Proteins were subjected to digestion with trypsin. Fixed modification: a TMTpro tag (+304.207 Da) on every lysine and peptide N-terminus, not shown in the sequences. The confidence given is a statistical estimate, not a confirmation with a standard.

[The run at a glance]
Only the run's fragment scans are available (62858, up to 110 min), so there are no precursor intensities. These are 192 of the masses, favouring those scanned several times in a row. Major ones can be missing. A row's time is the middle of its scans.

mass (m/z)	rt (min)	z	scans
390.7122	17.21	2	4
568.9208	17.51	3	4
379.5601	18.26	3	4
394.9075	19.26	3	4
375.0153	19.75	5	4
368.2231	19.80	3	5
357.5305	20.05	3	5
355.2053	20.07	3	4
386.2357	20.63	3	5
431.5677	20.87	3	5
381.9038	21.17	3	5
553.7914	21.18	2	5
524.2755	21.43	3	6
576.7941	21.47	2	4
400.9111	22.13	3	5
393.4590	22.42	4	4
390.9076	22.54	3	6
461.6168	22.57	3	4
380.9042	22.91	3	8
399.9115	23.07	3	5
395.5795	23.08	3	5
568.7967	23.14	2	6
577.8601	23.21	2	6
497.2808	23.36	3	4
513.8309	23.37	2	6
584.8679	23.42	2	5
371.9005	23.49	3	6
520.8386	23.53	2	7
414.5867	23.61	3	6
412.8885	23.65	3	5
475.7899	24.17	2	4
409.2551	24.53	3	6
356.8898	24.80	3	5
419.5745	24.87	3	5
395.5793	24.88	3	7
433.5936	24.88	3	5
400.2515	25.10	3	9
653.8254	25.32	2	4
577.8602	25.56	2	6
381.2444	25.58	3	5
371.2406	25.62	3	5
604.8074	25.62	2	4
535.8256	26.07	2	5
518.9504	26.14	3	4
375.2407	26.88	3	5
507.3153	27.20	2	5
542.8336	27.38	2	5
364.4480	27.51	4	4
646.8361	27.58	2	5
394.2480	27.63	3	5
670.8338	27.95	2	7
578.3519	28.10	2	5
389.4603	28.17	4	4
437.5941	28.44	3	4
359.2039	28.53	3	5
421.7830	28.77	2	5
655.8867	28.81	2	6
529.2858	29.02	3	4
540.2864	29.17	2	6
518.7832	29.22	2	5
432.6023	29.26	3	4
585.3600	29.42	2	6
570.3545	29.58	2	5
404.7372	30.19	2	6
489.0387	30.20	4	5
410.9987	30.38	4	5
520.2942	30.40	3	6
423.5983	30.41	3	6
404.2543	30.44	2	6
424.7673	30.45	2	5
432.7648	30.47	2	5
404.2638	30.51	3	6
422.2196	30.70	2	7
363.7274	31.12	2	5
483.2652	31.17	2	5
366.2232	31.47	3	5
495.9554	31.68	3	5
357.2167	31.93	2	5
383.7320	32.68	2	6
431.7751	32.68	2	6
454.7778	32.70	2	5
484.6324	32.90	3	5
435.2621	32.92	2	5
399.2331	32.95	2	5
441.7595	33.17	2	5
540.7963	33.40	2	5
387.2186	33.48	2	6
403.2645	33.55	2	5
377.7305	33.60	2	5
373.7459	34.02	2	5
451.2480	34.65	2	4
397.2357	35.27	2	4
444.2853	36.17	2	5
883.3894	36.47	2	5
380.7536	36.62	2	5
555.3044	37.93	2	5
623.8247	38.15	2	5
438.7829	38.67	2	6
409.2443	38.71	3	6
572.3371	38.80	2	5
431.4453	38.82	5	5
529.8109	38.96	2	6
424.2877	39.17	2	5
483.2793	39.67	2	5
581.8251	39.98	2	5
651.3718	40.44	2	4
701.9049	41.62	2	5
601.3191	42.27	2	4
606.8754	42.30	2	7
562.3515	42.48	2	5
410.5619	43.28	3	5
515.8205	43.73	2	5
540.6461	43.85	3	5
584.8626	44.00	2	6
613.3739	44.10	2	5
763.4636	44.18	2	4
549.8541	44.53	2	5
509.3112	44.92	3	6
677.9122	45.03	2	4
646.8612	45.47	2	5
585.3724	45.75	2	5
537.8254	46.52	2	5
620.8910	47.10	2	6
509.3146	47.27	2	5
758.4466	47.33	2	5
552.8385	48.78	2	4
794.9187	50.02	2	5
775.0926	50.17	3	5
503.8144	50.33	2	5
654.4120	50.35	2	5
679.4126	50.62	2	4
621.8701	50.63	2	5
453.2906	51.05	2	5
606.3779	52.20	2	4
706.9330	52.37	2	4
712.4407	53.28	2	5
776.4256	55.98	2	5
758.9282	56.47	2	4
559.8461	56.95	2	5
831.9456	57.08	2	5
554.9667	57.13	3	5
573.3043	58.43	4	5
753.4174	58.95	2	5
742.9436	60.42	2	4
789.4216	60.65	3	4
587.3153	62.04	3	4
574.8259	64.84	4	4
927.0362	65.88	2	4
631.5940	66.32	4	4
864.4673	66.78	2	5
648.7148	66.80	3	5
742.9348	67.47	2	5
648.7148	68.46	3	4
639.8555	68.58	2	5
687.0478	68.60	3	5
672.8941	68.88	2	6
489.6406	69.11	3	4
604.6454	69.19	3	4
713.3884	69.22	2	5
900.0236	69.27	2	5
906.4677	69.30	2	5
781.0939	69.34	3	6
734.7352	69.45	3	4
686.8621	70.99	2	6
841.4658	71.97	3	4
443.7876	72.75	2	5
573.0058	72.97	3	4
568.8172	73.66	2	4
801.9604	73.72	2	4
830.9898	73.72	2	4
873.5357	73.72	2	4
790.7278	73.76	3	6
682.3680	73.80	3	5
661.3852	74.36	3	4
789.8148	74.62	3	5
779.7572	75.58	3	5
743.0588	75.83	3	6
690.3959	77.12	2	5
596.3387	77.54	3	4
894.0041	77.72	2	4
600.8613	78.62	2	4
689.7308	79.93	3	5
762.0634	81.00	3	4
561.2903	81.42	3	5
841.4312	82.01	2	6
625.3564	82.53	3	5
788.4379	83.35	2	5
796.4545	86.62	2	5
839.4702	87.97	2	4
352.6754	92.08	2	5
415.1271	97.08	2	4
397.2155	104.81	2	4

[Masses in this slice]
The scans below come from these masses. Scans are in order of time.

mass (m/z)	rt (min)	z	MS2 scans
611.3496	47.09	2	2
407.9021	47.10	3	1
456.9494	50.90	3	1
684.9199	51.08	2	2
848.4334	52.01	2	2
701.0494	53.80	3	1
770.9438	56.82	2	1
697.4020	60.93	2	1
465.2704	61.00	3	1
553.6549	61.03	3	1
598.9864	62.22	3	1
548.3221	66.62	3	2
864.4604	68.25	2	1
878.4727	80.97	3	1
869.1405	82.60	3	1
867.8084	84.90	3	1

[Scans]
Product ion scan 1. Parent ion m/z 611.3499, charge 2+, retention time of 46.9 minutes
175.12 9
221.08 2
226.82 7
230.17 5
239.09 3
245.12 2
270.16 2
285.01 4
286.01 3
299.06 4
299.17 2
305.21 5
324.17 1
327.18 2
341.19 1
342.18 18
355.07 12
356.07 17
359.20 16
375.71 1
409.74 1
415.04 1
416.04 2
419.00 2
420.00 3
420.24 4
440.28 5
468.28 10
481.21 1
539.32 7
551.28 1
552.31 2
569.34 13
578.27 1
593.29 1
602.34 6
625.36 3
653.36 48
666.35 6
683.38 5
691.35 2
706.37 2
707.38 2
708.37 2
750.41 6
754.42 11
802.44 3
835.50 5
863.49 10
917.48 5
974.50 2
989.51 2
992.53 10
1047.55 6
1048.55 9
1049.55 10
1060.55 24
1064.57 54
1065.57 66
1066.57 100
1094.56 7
Candidate: YANPIPSR
ID confidence: 0.99
Peak identities:
- 175.12: y1
- 245.12: y2-NH3
- 305.21: intact tag
- 341.19: y3-H2O
- 342.18: y3-NH3
- 359.20: y3
- 440.28: a1
- 468.28: b1
- 539.32: b2
- 552.31: y5-NH3
- 569.34: y5
- 602.34: precursor-H2O++
- 625.36: a3
- 653.36: b3
- 666.35: y6-NH3
- 683.38: y6
- 750.41: b4
- 754.42: y7
- 835.50: a5
- 863.49: b5

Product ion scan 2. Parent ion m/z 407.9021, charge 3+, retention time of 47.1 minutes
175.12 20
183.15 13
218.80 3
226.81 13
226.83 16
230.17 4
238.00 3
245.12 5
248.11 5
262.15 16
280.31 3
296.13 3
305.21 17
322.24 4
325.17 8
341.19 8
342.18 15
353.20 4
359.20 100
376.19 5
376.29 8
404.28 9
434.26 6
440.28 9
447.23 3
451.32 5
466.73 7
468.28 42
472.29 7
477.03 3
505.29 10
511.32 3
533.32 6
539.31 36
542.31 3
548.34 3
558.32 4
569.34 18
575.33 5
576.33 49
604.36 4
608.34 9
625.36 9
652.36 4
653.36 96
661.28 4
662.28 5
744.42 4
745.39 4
Same neutral mass as scan 1, in a different charge state and at about the same time. The peaks in common include scan 1's b1, b2, b3, y1, y3 and y5.
Candidate: YANPIPSR
ID confidence: 0.99
Peak identities:
- 175.12: y1
- 245.12: y2-NH3
- 262.15: y2
- 305.21: intact tag
- 341.19: y3-H2O
- 342.18: y3-NH3
- 359.20: y3
- 440.28: a1
- 468.28: b1
- 472.29: y4
- 511.32: a2
- 539.31: b2
- 569.34: y5
- 625.36: a3
- 653.36: b3

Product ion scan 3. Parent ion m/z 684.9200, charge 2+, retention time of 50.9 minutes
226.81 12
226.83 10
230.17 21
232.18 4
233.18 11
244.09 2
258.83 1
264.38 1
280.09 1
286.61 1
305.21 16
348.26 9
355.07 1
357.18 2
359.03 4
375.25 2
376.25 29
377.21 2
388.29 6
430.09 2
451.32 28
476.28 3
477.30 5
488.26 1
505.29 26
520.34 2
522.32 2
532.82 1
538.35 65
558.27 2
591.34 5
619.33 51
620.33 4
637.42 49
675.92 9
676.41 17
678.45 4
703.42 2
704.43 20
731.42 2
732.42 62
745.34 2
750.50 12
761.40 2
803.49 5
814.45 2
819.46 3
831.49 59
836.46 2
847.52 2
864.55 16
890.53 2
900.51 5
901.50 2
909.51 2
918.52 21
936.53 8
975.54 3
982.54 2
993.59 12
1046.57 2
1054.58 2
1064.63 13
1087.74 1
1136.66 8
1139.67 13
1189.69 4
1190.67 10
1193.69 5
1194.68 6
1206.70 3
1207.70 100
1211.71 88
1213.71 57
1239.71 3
Candidate: AENIVSK
ID confidence: 0.99
Peak identities:
- 244.09: int EN
- 305.21: intact tag
- 348.26: a1
- 357.18: int ENI
- 376.25: b1
- 451.32: y1
- 477.30: a2
- 505.29: b2
- 520.34: y2-H2O
- 538.35: y2
- 591.34: a3
- 619.33: b3
- 637.42: y3
- 675.92: precursor-H2O++
- 676.41: precursor-NH3++
- 704.43: a4
- 732.42: b4
- 750.50: y4
- 803.49: a5
- 831.49: b5
- 847.52: y5-NH3
- 864.55: y5
- 890.53: a6
- 900.51: b6-H2O
- 918.52: b6
- 993.59: y6

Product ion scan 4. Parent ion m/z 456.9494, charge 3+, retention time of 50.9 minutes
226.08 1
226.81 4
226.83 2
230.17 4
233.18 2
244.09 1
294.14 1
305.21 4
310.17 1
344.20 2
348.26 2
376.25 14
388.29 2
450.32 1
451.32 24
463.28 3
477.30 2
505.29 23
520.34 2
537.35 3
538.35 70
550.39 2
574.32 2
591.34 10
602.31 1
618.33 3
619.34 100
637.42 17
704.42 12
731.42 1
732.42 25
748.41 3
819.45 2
Same neutral mass as scan 3, in a different charge state and at about the same time. Recurring here: that scan's b1, b2, b3, b4, y1, y2 and y3.
Candidate: AENIVSK
ID confidence: 0.99
Peak identities:
- 226.08: int EN-H2O
- 244.09: int EN
- 305.21: intact tag
- 348.26: a1
- 376.25: b1
- 451.32: y1
- 477.30: a2
- 505.29: b2
- 520.34: y2-H2O
- 538.35: y2
- 591.34: a3
- 602.31: b3-NH3
- 619.34: b3
- 637.42: y3
- 704.42: a4
- 732.42: b4

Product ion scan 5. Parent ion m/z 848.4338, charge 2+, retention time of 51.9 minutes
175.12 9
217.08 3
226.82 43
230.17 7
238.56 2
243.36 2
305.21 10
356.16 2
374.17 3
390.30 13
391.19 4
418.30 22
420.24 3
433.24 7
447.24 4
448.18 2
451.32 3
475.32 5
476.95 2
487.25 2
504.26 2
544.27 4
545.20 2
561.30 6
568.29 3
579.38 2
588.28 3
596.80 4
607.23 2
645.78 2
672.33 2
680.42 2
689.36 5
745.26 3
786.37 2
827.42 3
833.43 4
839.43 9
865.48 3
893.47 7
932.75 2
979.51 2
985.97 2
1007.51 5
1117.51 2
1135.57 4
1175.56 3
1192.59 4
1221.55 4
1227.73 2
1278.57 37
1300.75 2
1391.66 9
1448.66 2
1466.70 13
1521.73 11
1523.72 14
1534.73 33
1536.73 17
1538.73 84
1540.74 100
Candidate: IGSD(-18.01)AYNQGLSER
ID confidence: 0.55
Competing matches: IGS(-18.01)DAYNQGLSER (confidence 0.30)
Peak identities (top candidate):
- 175.12: y1
- 305.21: intact tag
- 374.17: y3-NH3
- 390.30: a1
- 391.19: y3
- 418.30: b1
- 475.32: b2
- 487.25: y4-NH3
- 544.27: y5-NH3
- 561.30: y5
- 672.33: y6-NH3
- 689.36: y6
- 786.37: y7-NH3
- 839.43: precursor-H2O++
- 865.48: a6
- 893.47: b6
- 979.51: a7
- 1007.51: b7
- 1135.57: b8
- 1175.56: b9-NH3
- 1192.59: b9
- 1221.55: y11
- 1278.57: y12

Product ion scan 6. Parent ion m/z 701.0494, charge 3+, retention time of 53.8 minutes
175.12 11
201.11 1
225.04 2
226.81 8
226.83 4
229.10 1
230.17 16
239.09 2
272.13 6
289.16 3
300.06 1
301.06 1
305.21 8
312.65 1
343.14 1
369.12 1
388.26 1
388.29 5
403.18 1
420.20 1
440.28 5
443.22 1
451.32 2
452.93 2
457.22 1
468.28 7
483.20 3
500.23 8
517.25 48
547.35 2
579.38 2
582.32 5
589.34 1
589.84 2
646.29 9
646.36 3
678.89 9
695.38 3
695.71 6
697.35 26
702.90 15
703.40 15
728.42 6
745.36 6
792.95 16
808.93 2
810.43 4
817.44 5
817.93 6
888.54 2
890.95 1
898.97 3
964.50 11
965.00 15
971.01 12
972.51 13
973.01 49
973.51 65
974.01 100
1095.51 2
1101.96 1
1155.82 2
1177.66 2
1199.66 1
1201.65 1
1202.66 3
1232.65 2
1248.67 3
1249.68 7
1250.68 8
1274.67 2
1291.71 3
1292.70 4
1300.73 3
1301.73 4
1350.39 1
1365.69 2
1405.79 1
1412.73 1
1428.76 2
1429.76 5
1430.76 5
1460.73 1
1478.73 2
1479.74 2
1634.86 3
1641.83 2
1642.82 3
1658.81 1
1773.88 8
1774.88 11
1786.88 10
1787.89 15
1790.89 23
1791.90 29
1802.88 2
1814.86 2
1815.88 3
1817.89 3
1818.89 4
Candidate: YNDINKVEPMNR
ID confidence: 0.99
Peak identities:
- 175.12: y1
- 272.13: y2-NH3
- 289.16: y2
- 305.21: intact tag
- 343.14: int PMN
- 403.18: y3-NH3
- 420.20: y3
- 440.28: a1
- 468.28: b1
- 500.23: y4-NH3
- 517.25: y4
- 582.32: b2
- 589.34: y7++
- 589.84: y7++ isotope
- 646.29: y5
- 646.36: y8++
- 678.89: b6++
- 695.38: precursor-NH3+++
- 695.71: precursor-NH3+++ isotope
- 697.35: b3
- 702.90: y9++
- 703.40: y9++ isotope
- 728.42: b7++
- 745.36: y6
- 792.95: b8++
- 808.93: y11-NH3++
- 810.43: b4
- 817.44: y11++
- 817.93: y11++ isotope
- 1177.66: y7
- 1274.67: y8-NH3
- 1291.71: y8
- 1292.70: y8 isotope

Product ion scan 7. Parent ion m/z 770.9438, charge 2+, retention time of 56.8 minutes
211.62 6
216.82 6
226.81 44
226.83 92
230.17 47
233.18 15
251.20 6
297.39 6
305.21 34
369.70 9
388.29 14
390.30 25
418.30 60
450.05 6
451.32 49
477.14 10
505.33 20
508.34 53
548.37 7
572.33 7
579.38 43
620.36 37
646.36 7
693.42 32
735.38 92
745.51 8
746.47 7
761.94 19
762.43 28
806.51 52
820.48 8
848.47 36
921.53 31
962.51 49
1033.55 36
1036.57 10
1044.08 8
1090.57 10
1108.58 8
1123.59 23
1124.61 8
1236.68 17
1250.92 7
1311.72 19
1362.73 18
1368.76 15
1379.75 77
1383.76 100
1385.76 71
Candidate: LSDDLNAGK
ID confidence: 0.99
Peak identities:
- 305.21: intact tag
- 390.30: a1
- 418.30: b1
- 451.32: y1
- 505.33: b2
- 508.34: y2
- 579.38: y3
- 620.36: b3
- 693.42: y4
- 735.38: b4
- 761.94: precursor-H2O++
- 762.43: precursor-NH3++
- 806.51: y5
- 820.48: a5
- 848.47: b5
- 921.53: y6
- 962.51: b6
- 1033.55: b7
- 1036.57: y7
- 1090.57: b8
- 1123.59: y8

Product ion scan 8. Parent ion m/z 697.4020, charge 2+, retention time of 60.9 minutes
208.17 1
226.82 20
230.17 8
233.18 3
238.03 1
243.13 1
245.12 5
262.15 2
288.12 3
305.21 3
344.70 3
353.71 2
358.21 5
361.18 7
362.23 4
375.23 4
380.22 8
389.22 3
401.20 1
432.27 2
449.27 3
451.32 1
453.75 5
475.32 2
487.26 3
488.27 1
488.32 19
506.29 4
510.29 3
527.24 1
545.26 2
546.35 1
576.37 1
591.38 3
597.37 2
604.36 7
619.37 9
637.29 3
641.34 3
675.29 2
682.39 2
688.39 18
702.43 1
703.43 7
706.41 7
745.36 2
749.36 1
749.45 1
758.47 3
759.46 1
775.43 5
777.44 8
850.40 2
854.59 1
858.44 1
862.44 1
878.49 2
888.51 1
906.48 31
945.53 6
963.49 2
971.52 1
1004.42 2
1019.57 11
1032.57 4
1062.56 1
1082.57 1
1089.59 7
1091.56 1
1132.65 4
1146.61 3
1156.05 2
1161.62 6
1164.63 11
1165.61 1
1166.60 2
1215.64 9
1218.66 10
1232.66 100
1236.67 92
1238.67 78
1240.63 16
Candidate: GSGISAEILSR
ID confidence: 0.99
Peak identities:
- 245.12: y2-NH3
- 262.15: y2
- 288.12: int SAE
- 305.21: intact tag
- 344.70: y6++
- 358.21: y3-NH3
- 362.23: b1
- 375.23: y3
- 401.20: int ISAE
- 449.27: b2
- 488.32: y4
- 506.29: b3
- 591.38: a4
- 619.37: b4
- 688.39: y6
- 706.41: b5
- 749.45: a6
- 775.43: y7
- 777.44: b6
- 878.49: a7
- 888.51: y8
- 906.48: b7
- 945.53: y9
- 1019.57: b8
- 1032.57: y10
- 1132.65: b9
Probably mixed in: QLNVFEGER, charge 2, m/z 698.38; its peaks: y3 361.18, b2 546.35, y5 637.29, y7 850.40, y8 963.49

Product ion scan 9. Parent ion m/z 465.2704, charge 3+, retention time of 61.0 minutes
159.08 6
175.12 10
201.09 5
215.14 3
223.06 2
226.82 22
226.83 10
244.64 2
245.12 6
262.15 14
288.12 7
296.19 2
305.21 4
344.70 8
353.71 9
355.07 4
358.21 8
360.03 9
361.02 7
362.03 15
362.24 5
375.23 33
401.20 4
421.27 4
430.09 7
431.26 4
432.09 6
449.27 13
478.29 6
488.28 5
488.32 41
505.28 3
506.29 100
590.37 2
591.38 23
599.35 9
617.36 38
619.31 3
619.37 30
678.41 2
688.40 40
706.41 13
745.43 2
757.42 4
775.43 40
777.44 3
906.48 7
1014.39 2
The same neutral mass as scan 8, at another charge and at about the same time. The peaks in common include that scan's b6, b7, y2, y3, y4, y6, y6++ and y7.
Candidate: GSGISAEILSR
ID confidence: 0.99
Peak identities:
- 159.08: int SA
- 175.12: y1
- 201.09: int AE
- 245.12: y2-NH3
- 262.15: y2
- 288.12: int SAE
- 305.21: intact tag
- 344.70: y6++
- 358.21: y3-NH3
- 362.24: b1
- 375.23: y3
- 401.20: int ISAE
- 421.27: a2
- 431.26: b2-H2O
- 449.27: b2
- 478.29: a3
- 488.28: b3-H2O
- 488.32: y4
- 506.29: b3
- 591.38: a4
- 599.35: y5-H2O
- 617.36: y5
- 619.37: b4
- 678.41: a5
- 688.40: y6
- 706.41: b5
- 757.42: y7-H2O
- 775.43: y7
- 777.44: b6
- 906.48: b7

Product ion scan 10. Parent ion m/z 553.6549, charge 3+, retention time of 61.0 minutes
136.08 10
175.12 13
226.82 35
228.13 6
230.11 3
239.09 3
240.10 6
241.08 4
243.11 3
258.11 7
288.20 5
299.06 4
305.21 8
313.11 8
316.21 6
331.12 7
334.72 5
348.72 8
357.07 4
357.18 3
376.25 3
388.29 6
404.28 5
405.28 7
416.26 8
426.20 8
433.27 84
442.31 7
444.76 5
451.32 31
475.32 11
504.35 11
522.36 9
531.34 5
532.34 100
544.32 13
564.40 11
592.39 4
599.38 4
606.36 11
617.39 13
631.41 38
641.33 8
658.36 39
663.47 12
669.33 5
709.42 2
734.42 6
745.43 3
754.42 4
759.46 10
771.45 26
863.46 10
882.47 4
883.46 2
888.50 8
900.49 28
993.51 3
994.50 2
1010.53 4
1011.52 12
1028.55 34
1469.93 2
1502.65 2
Candidate: QVVQELNQQIR
ID confidence: 0.99
Peak identities:
- 175.12: y1
- 228.13: int VQ
- 230.11: int QE-CO
- 240.10: int QE-H2O
- 243.11: int NQ
- 258.11: int QE
- 288.20: y2
- 305.21: intact tag
- 357.18: int VQE
- 405.28: a1
- 416.26: y3
- 433.27: b1
- 504.35: a2
- 532.34: b2
- 544.32: y4
- 631.41: b3
- 641.33: y5-NH3
- 658.36: y5
- 754.42: y6-NH3
- 759.46: b4
- 771.45: y6
- 882.47: y7-H2O
- 883.46: y7-NH3
- 888.50: b5
- 900.49: y7
- 1010.53: y8-H2O
- 1011.52: y8-NH3
- 1028.55: y8

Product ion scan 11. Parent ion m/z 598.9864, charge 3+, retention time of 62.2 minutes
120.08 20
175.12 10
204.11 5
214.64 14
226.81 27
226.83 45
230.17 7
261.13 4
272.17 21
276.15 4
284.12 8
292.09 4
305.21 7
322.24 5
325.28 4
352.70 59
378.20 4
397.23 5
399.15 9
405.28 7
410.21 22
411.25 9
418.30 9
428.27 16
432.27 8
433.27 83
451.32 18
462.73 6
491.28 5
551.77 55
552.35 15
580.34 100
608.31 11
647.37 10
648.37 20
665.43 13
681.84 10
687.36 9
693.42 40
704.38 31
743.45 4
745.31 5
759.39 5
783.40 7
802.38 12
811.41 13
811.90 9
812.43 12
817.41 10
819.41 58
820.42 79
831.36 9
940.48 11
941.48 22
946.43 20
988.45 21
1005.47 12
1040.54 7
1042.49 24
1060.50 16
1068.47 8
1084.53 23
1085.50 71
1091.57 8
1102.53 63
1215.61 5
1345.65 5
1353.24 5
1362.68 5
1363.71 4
Candidate: QFLPGEDFERPR
ID confidence: 0.99
Peak identities:
- 120.08: immonium F
- 175.12: y1
- 214.64: y3++
- 272.17: y2
- 284.12: int PGE
- 305.21: intact tag
- 352.70: y5++
- 399.15: int PGED
- 405.28: a1
- 410.21: y6++
- 411.25: y3-NH3
- 428.27: y3
- 433.27: b1
- 551.77: y9++
- 552.35: a2
- 580.34: b2
- 608.31: y10++
- 665.43: a3
- 681.84: y11++
- 687.36: y5-NH3
- 693.42: b3
- 704.38: y5
- 802.38: y6-NH3
- 819.41: y6
- 988.45: y8-NH3
- 1005.47: y8
- 1084.53: y9-H2O
- 1085.50: y9-NH3
- 1091.57: b7
- 1102.53: y9
- 1215.61: y10
- 1345.65: y11-NH3
- 1362.68: y11

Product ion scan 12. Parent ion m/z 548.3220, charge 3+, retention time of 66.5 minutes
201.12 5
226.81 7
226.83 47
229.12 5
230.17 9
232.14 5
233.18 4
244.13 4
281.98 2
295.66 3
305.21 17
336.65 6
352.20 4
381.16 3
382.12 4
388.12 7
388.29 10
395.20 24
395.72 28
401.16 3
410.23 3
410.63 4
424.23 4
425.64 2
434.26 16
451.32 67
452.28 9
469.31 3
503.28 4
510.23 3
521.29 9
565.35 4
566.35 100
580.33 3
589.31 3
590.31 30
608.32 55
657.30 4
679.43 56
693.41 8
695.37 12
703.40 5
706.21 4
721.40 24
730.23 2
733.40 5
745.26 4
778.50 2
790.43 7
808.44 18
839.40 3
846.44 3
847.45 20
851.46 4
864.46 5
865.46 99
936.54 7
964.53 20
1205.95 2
Candidate: ESSLSGVLDK
ID confidence: 0.99
Peak identities:
- 201.12: int SL
- 229.12: int LD
- 244.13: int SGV
- 305.21: intact tag
- 434.26: b1
- 451.32: y1
- 503.28: b2-H2O
- 521.29: b2
- 566.35: y2
- 580.33: a3
- 590.31: b3-H2O
- 608.32: b3
- 679.43: y3
- 693.41: a4
- 703.40: b4-H2O
- 721.40: b4
- 778.50: y4
- 790.43: b5-H2O
- 808.44: b5
- 847.45: b6-H2O
- 865.46: b6
- 936.54: a7
- 964.53: b7

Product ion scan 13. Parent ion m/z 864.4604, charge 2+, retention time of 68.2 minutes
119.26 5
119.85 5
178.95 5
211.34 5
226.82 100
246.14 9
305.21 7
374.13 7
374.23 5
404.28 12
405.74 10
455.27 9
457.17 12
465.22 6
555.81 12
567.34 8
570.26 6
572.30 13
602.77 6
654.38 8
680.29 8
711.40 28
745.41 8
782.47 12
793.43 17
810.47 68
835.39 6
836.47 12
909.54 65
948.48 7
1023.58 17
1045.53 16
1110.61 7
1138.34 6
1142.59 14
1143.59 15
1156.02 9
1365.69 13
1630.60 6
Candidate: VYSGVVNSGDTVLN
ID confidence: 0.99
Peak identities:
- 246.14: y2
- 305.21: intact tag
- 374.13: int NSGD
- 404.28: b1
- 567.34: b2
- 654.38: b3
- 711.40: b4
- 782.47: a5
- 810.47: b5
- 909.54: b6
- 1023.58: b7
- 1110.61: b8
- 1365.69: b11-H2O

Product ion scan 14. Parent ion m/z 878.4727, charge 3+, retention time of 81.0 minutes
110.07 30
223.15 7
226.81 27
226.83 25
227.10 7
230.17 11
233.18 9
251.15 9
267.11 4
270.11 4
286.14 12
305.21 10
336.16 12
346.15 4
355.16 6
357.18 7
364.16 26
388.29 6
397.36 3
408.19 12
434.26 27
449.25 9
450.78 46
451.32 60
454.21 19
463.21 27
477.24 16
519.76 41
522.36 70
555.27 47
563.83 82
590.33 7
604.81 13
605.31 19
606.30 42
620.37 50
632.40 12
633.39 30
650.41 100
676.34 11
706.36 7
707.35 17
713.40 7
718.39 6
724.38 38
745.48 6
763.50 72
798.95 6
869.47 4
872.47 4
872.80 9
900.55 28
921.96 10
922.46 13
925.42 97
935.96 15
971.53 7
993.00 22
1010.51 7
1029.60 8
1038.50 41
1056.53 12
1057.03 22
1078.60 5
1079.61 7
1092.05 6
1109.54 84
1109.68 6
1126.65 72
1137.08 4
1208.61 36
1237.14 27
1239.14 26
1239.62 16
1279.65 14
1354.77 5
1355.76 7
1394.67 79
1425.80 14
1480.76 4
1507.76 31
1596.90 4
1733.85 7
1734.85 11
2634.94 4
Candidate: EGDTW(+31.99)LAVADLPEHLQAK
ID confidence: 0.90
Peak identities:
- 110.07: immonium H
- 223.15: int HL-CO
- 227.10: int PE
- 251.15: int HL
- 267.11: int EH
- 286.14: int VAD
- 305.21: intact tag
- 346.15: int PEH-H2O
- 357.18: int AVAD
- 364.16: int PEH
- 434.26: b1
- 450.78: y5++
- 451.32: y1
- 477.24: int LPEH
- 522.36: y2
- 563.83: y7++
- 605.31: int PEHLQ
- 606.30: b3
- 620.37: y8++
- 632.40: y3-H2O
- 633.39: y3-NH3
- 650.41: y3
- 676.34: int PEHLQA
- 707.35: b4
- 713.40: y10++
- 745.48: y4-H2O
- 763.50: y4
- 872.47: precursor-H2O+++
- 872.80: precursor-NH3+++
- 900.55: y5
- 925.42: b5
- 935.96: b14++
- 1010.51: a6
- 1029.60: y6
- 1038.50: b6
- 1056.53: b16++
- 1057.03: b16++ isotope
- 1092.05: b17++
- 1109.54: b7
- 1126.65: y7
- 1208.61: b8
- 1279.65: b9
- 1354.77: y9
- 1394.67: b10
- 1425.80: y10
- 1507.76: b11
- 1733.85: b13
- 1734.85: b13 isotope

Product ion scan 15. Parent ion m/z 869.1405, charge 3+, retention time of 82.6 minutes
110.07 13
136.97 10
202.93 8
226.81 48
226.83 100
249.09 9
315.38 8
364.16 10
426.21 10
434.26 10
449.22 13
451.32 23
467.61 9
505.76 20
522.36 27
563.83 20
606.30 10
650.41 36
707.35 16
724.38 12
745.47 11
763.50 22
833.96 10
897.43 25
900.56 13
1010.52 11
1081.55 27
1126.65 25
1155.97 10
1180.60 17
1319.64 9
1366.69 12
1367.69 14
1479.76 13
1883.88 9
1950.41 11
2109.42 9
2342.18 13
Relative to scan 14, this peptide measures about 28.00 Da lighter. Recurring here: that scan's b4, y1, y2, y3, y4, y5, y7 and y7++. Shifted by that mass: that scan's b5 to 897.43, b6 to 1010.52, b7 to 1081.55, b8 to 1180.60, b10 to 1366.69.
Candidate: EGDTW(+3.99)LAVADLPEHLQAK
ID confidence: 0.90
Peak identities:
- 110.07: immonium H
- 364.16: int PEH
- 434.26: b1
- 451.32: y1
- 522.36: y2
- 563.83: y7++
- 606.30: b3
- 650.41: y3
- 707.35: b4
- 763.50: y4
- 897.43: b5
- 900.56: y5
- 1010.52: b6
- 1081.55: b7
- 1126.65: y7
- 1180.60: b8
- 1366.69: b10
- 1367.69: b10 isotope
- 1479.76: b11

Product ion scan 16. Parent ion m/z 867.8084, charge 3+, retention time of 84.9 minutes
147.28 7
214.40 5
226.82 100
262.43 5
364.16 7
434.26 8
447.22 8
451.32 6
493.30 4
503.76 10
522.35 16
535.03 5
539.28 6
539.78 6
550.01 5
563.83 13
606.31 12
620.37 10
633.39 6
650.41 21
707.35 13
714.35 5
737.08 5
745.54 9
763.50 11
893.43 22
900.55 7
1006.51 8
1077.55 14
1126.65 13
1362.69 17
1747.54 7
Against scan 15, this peptide measures about 4.00 Da lighter. Recurring here: scan 15's b4, y1, y2, y3, y4, y5, y7 and y7++. Shifted by that mass: that scan's b5 to 893.43, b6 to 1006.51, b7 to 1077.55, b10 to 1362.69.
Candidate: EGDTWLAVADLPEHLQAK
ID confidence: 0.99
Peak identities:
- 364.16: int PEH
- 434.26: b1
- 451.32: y1
- 522.35: y2
- 563.83: y7++
- 606.31: b3
- 620.37: y8++
- 633.39: y3-NH3
- 650.41: y3
- 707.35: b4
- 763.50: y4
- 893.43: b5
- 900.55: y5
- 1006.51: b6
- 1077.55: b7
- 1126.65: y7
- 1362.69: b10

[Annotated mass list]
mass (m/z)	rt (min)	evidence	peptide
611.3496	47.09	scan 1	YANPIPSR
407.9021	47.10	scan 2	YANPIPSR
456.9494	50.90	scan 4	AENIVSK
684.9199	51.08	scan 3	AENIVSK
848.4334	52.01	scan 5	IGSD(-18.01)AYNQGLSER (site uncertain)
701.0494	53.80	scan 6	YNDINKVEPMNR
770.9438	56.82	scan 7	LSDDLNAGK
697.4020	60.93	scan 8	GSGISAEILSR
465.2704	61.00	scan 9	GSGISAEILSR
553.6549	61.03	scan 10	QVVQELNQQIR
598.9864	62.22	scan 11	QFLPGEDFERPR
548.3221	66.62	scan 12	ESSLSGVLDK
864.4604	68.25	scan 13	VYSGVVNSGDTVLN
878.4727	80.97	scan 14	EGDTW(+31.99)LAVADLPEHLQAK
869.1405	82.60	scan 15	EGDTW(+3.99)LAVADLPEHLQAK
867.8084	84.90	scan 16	EGDTWLAVADLPEHLQAK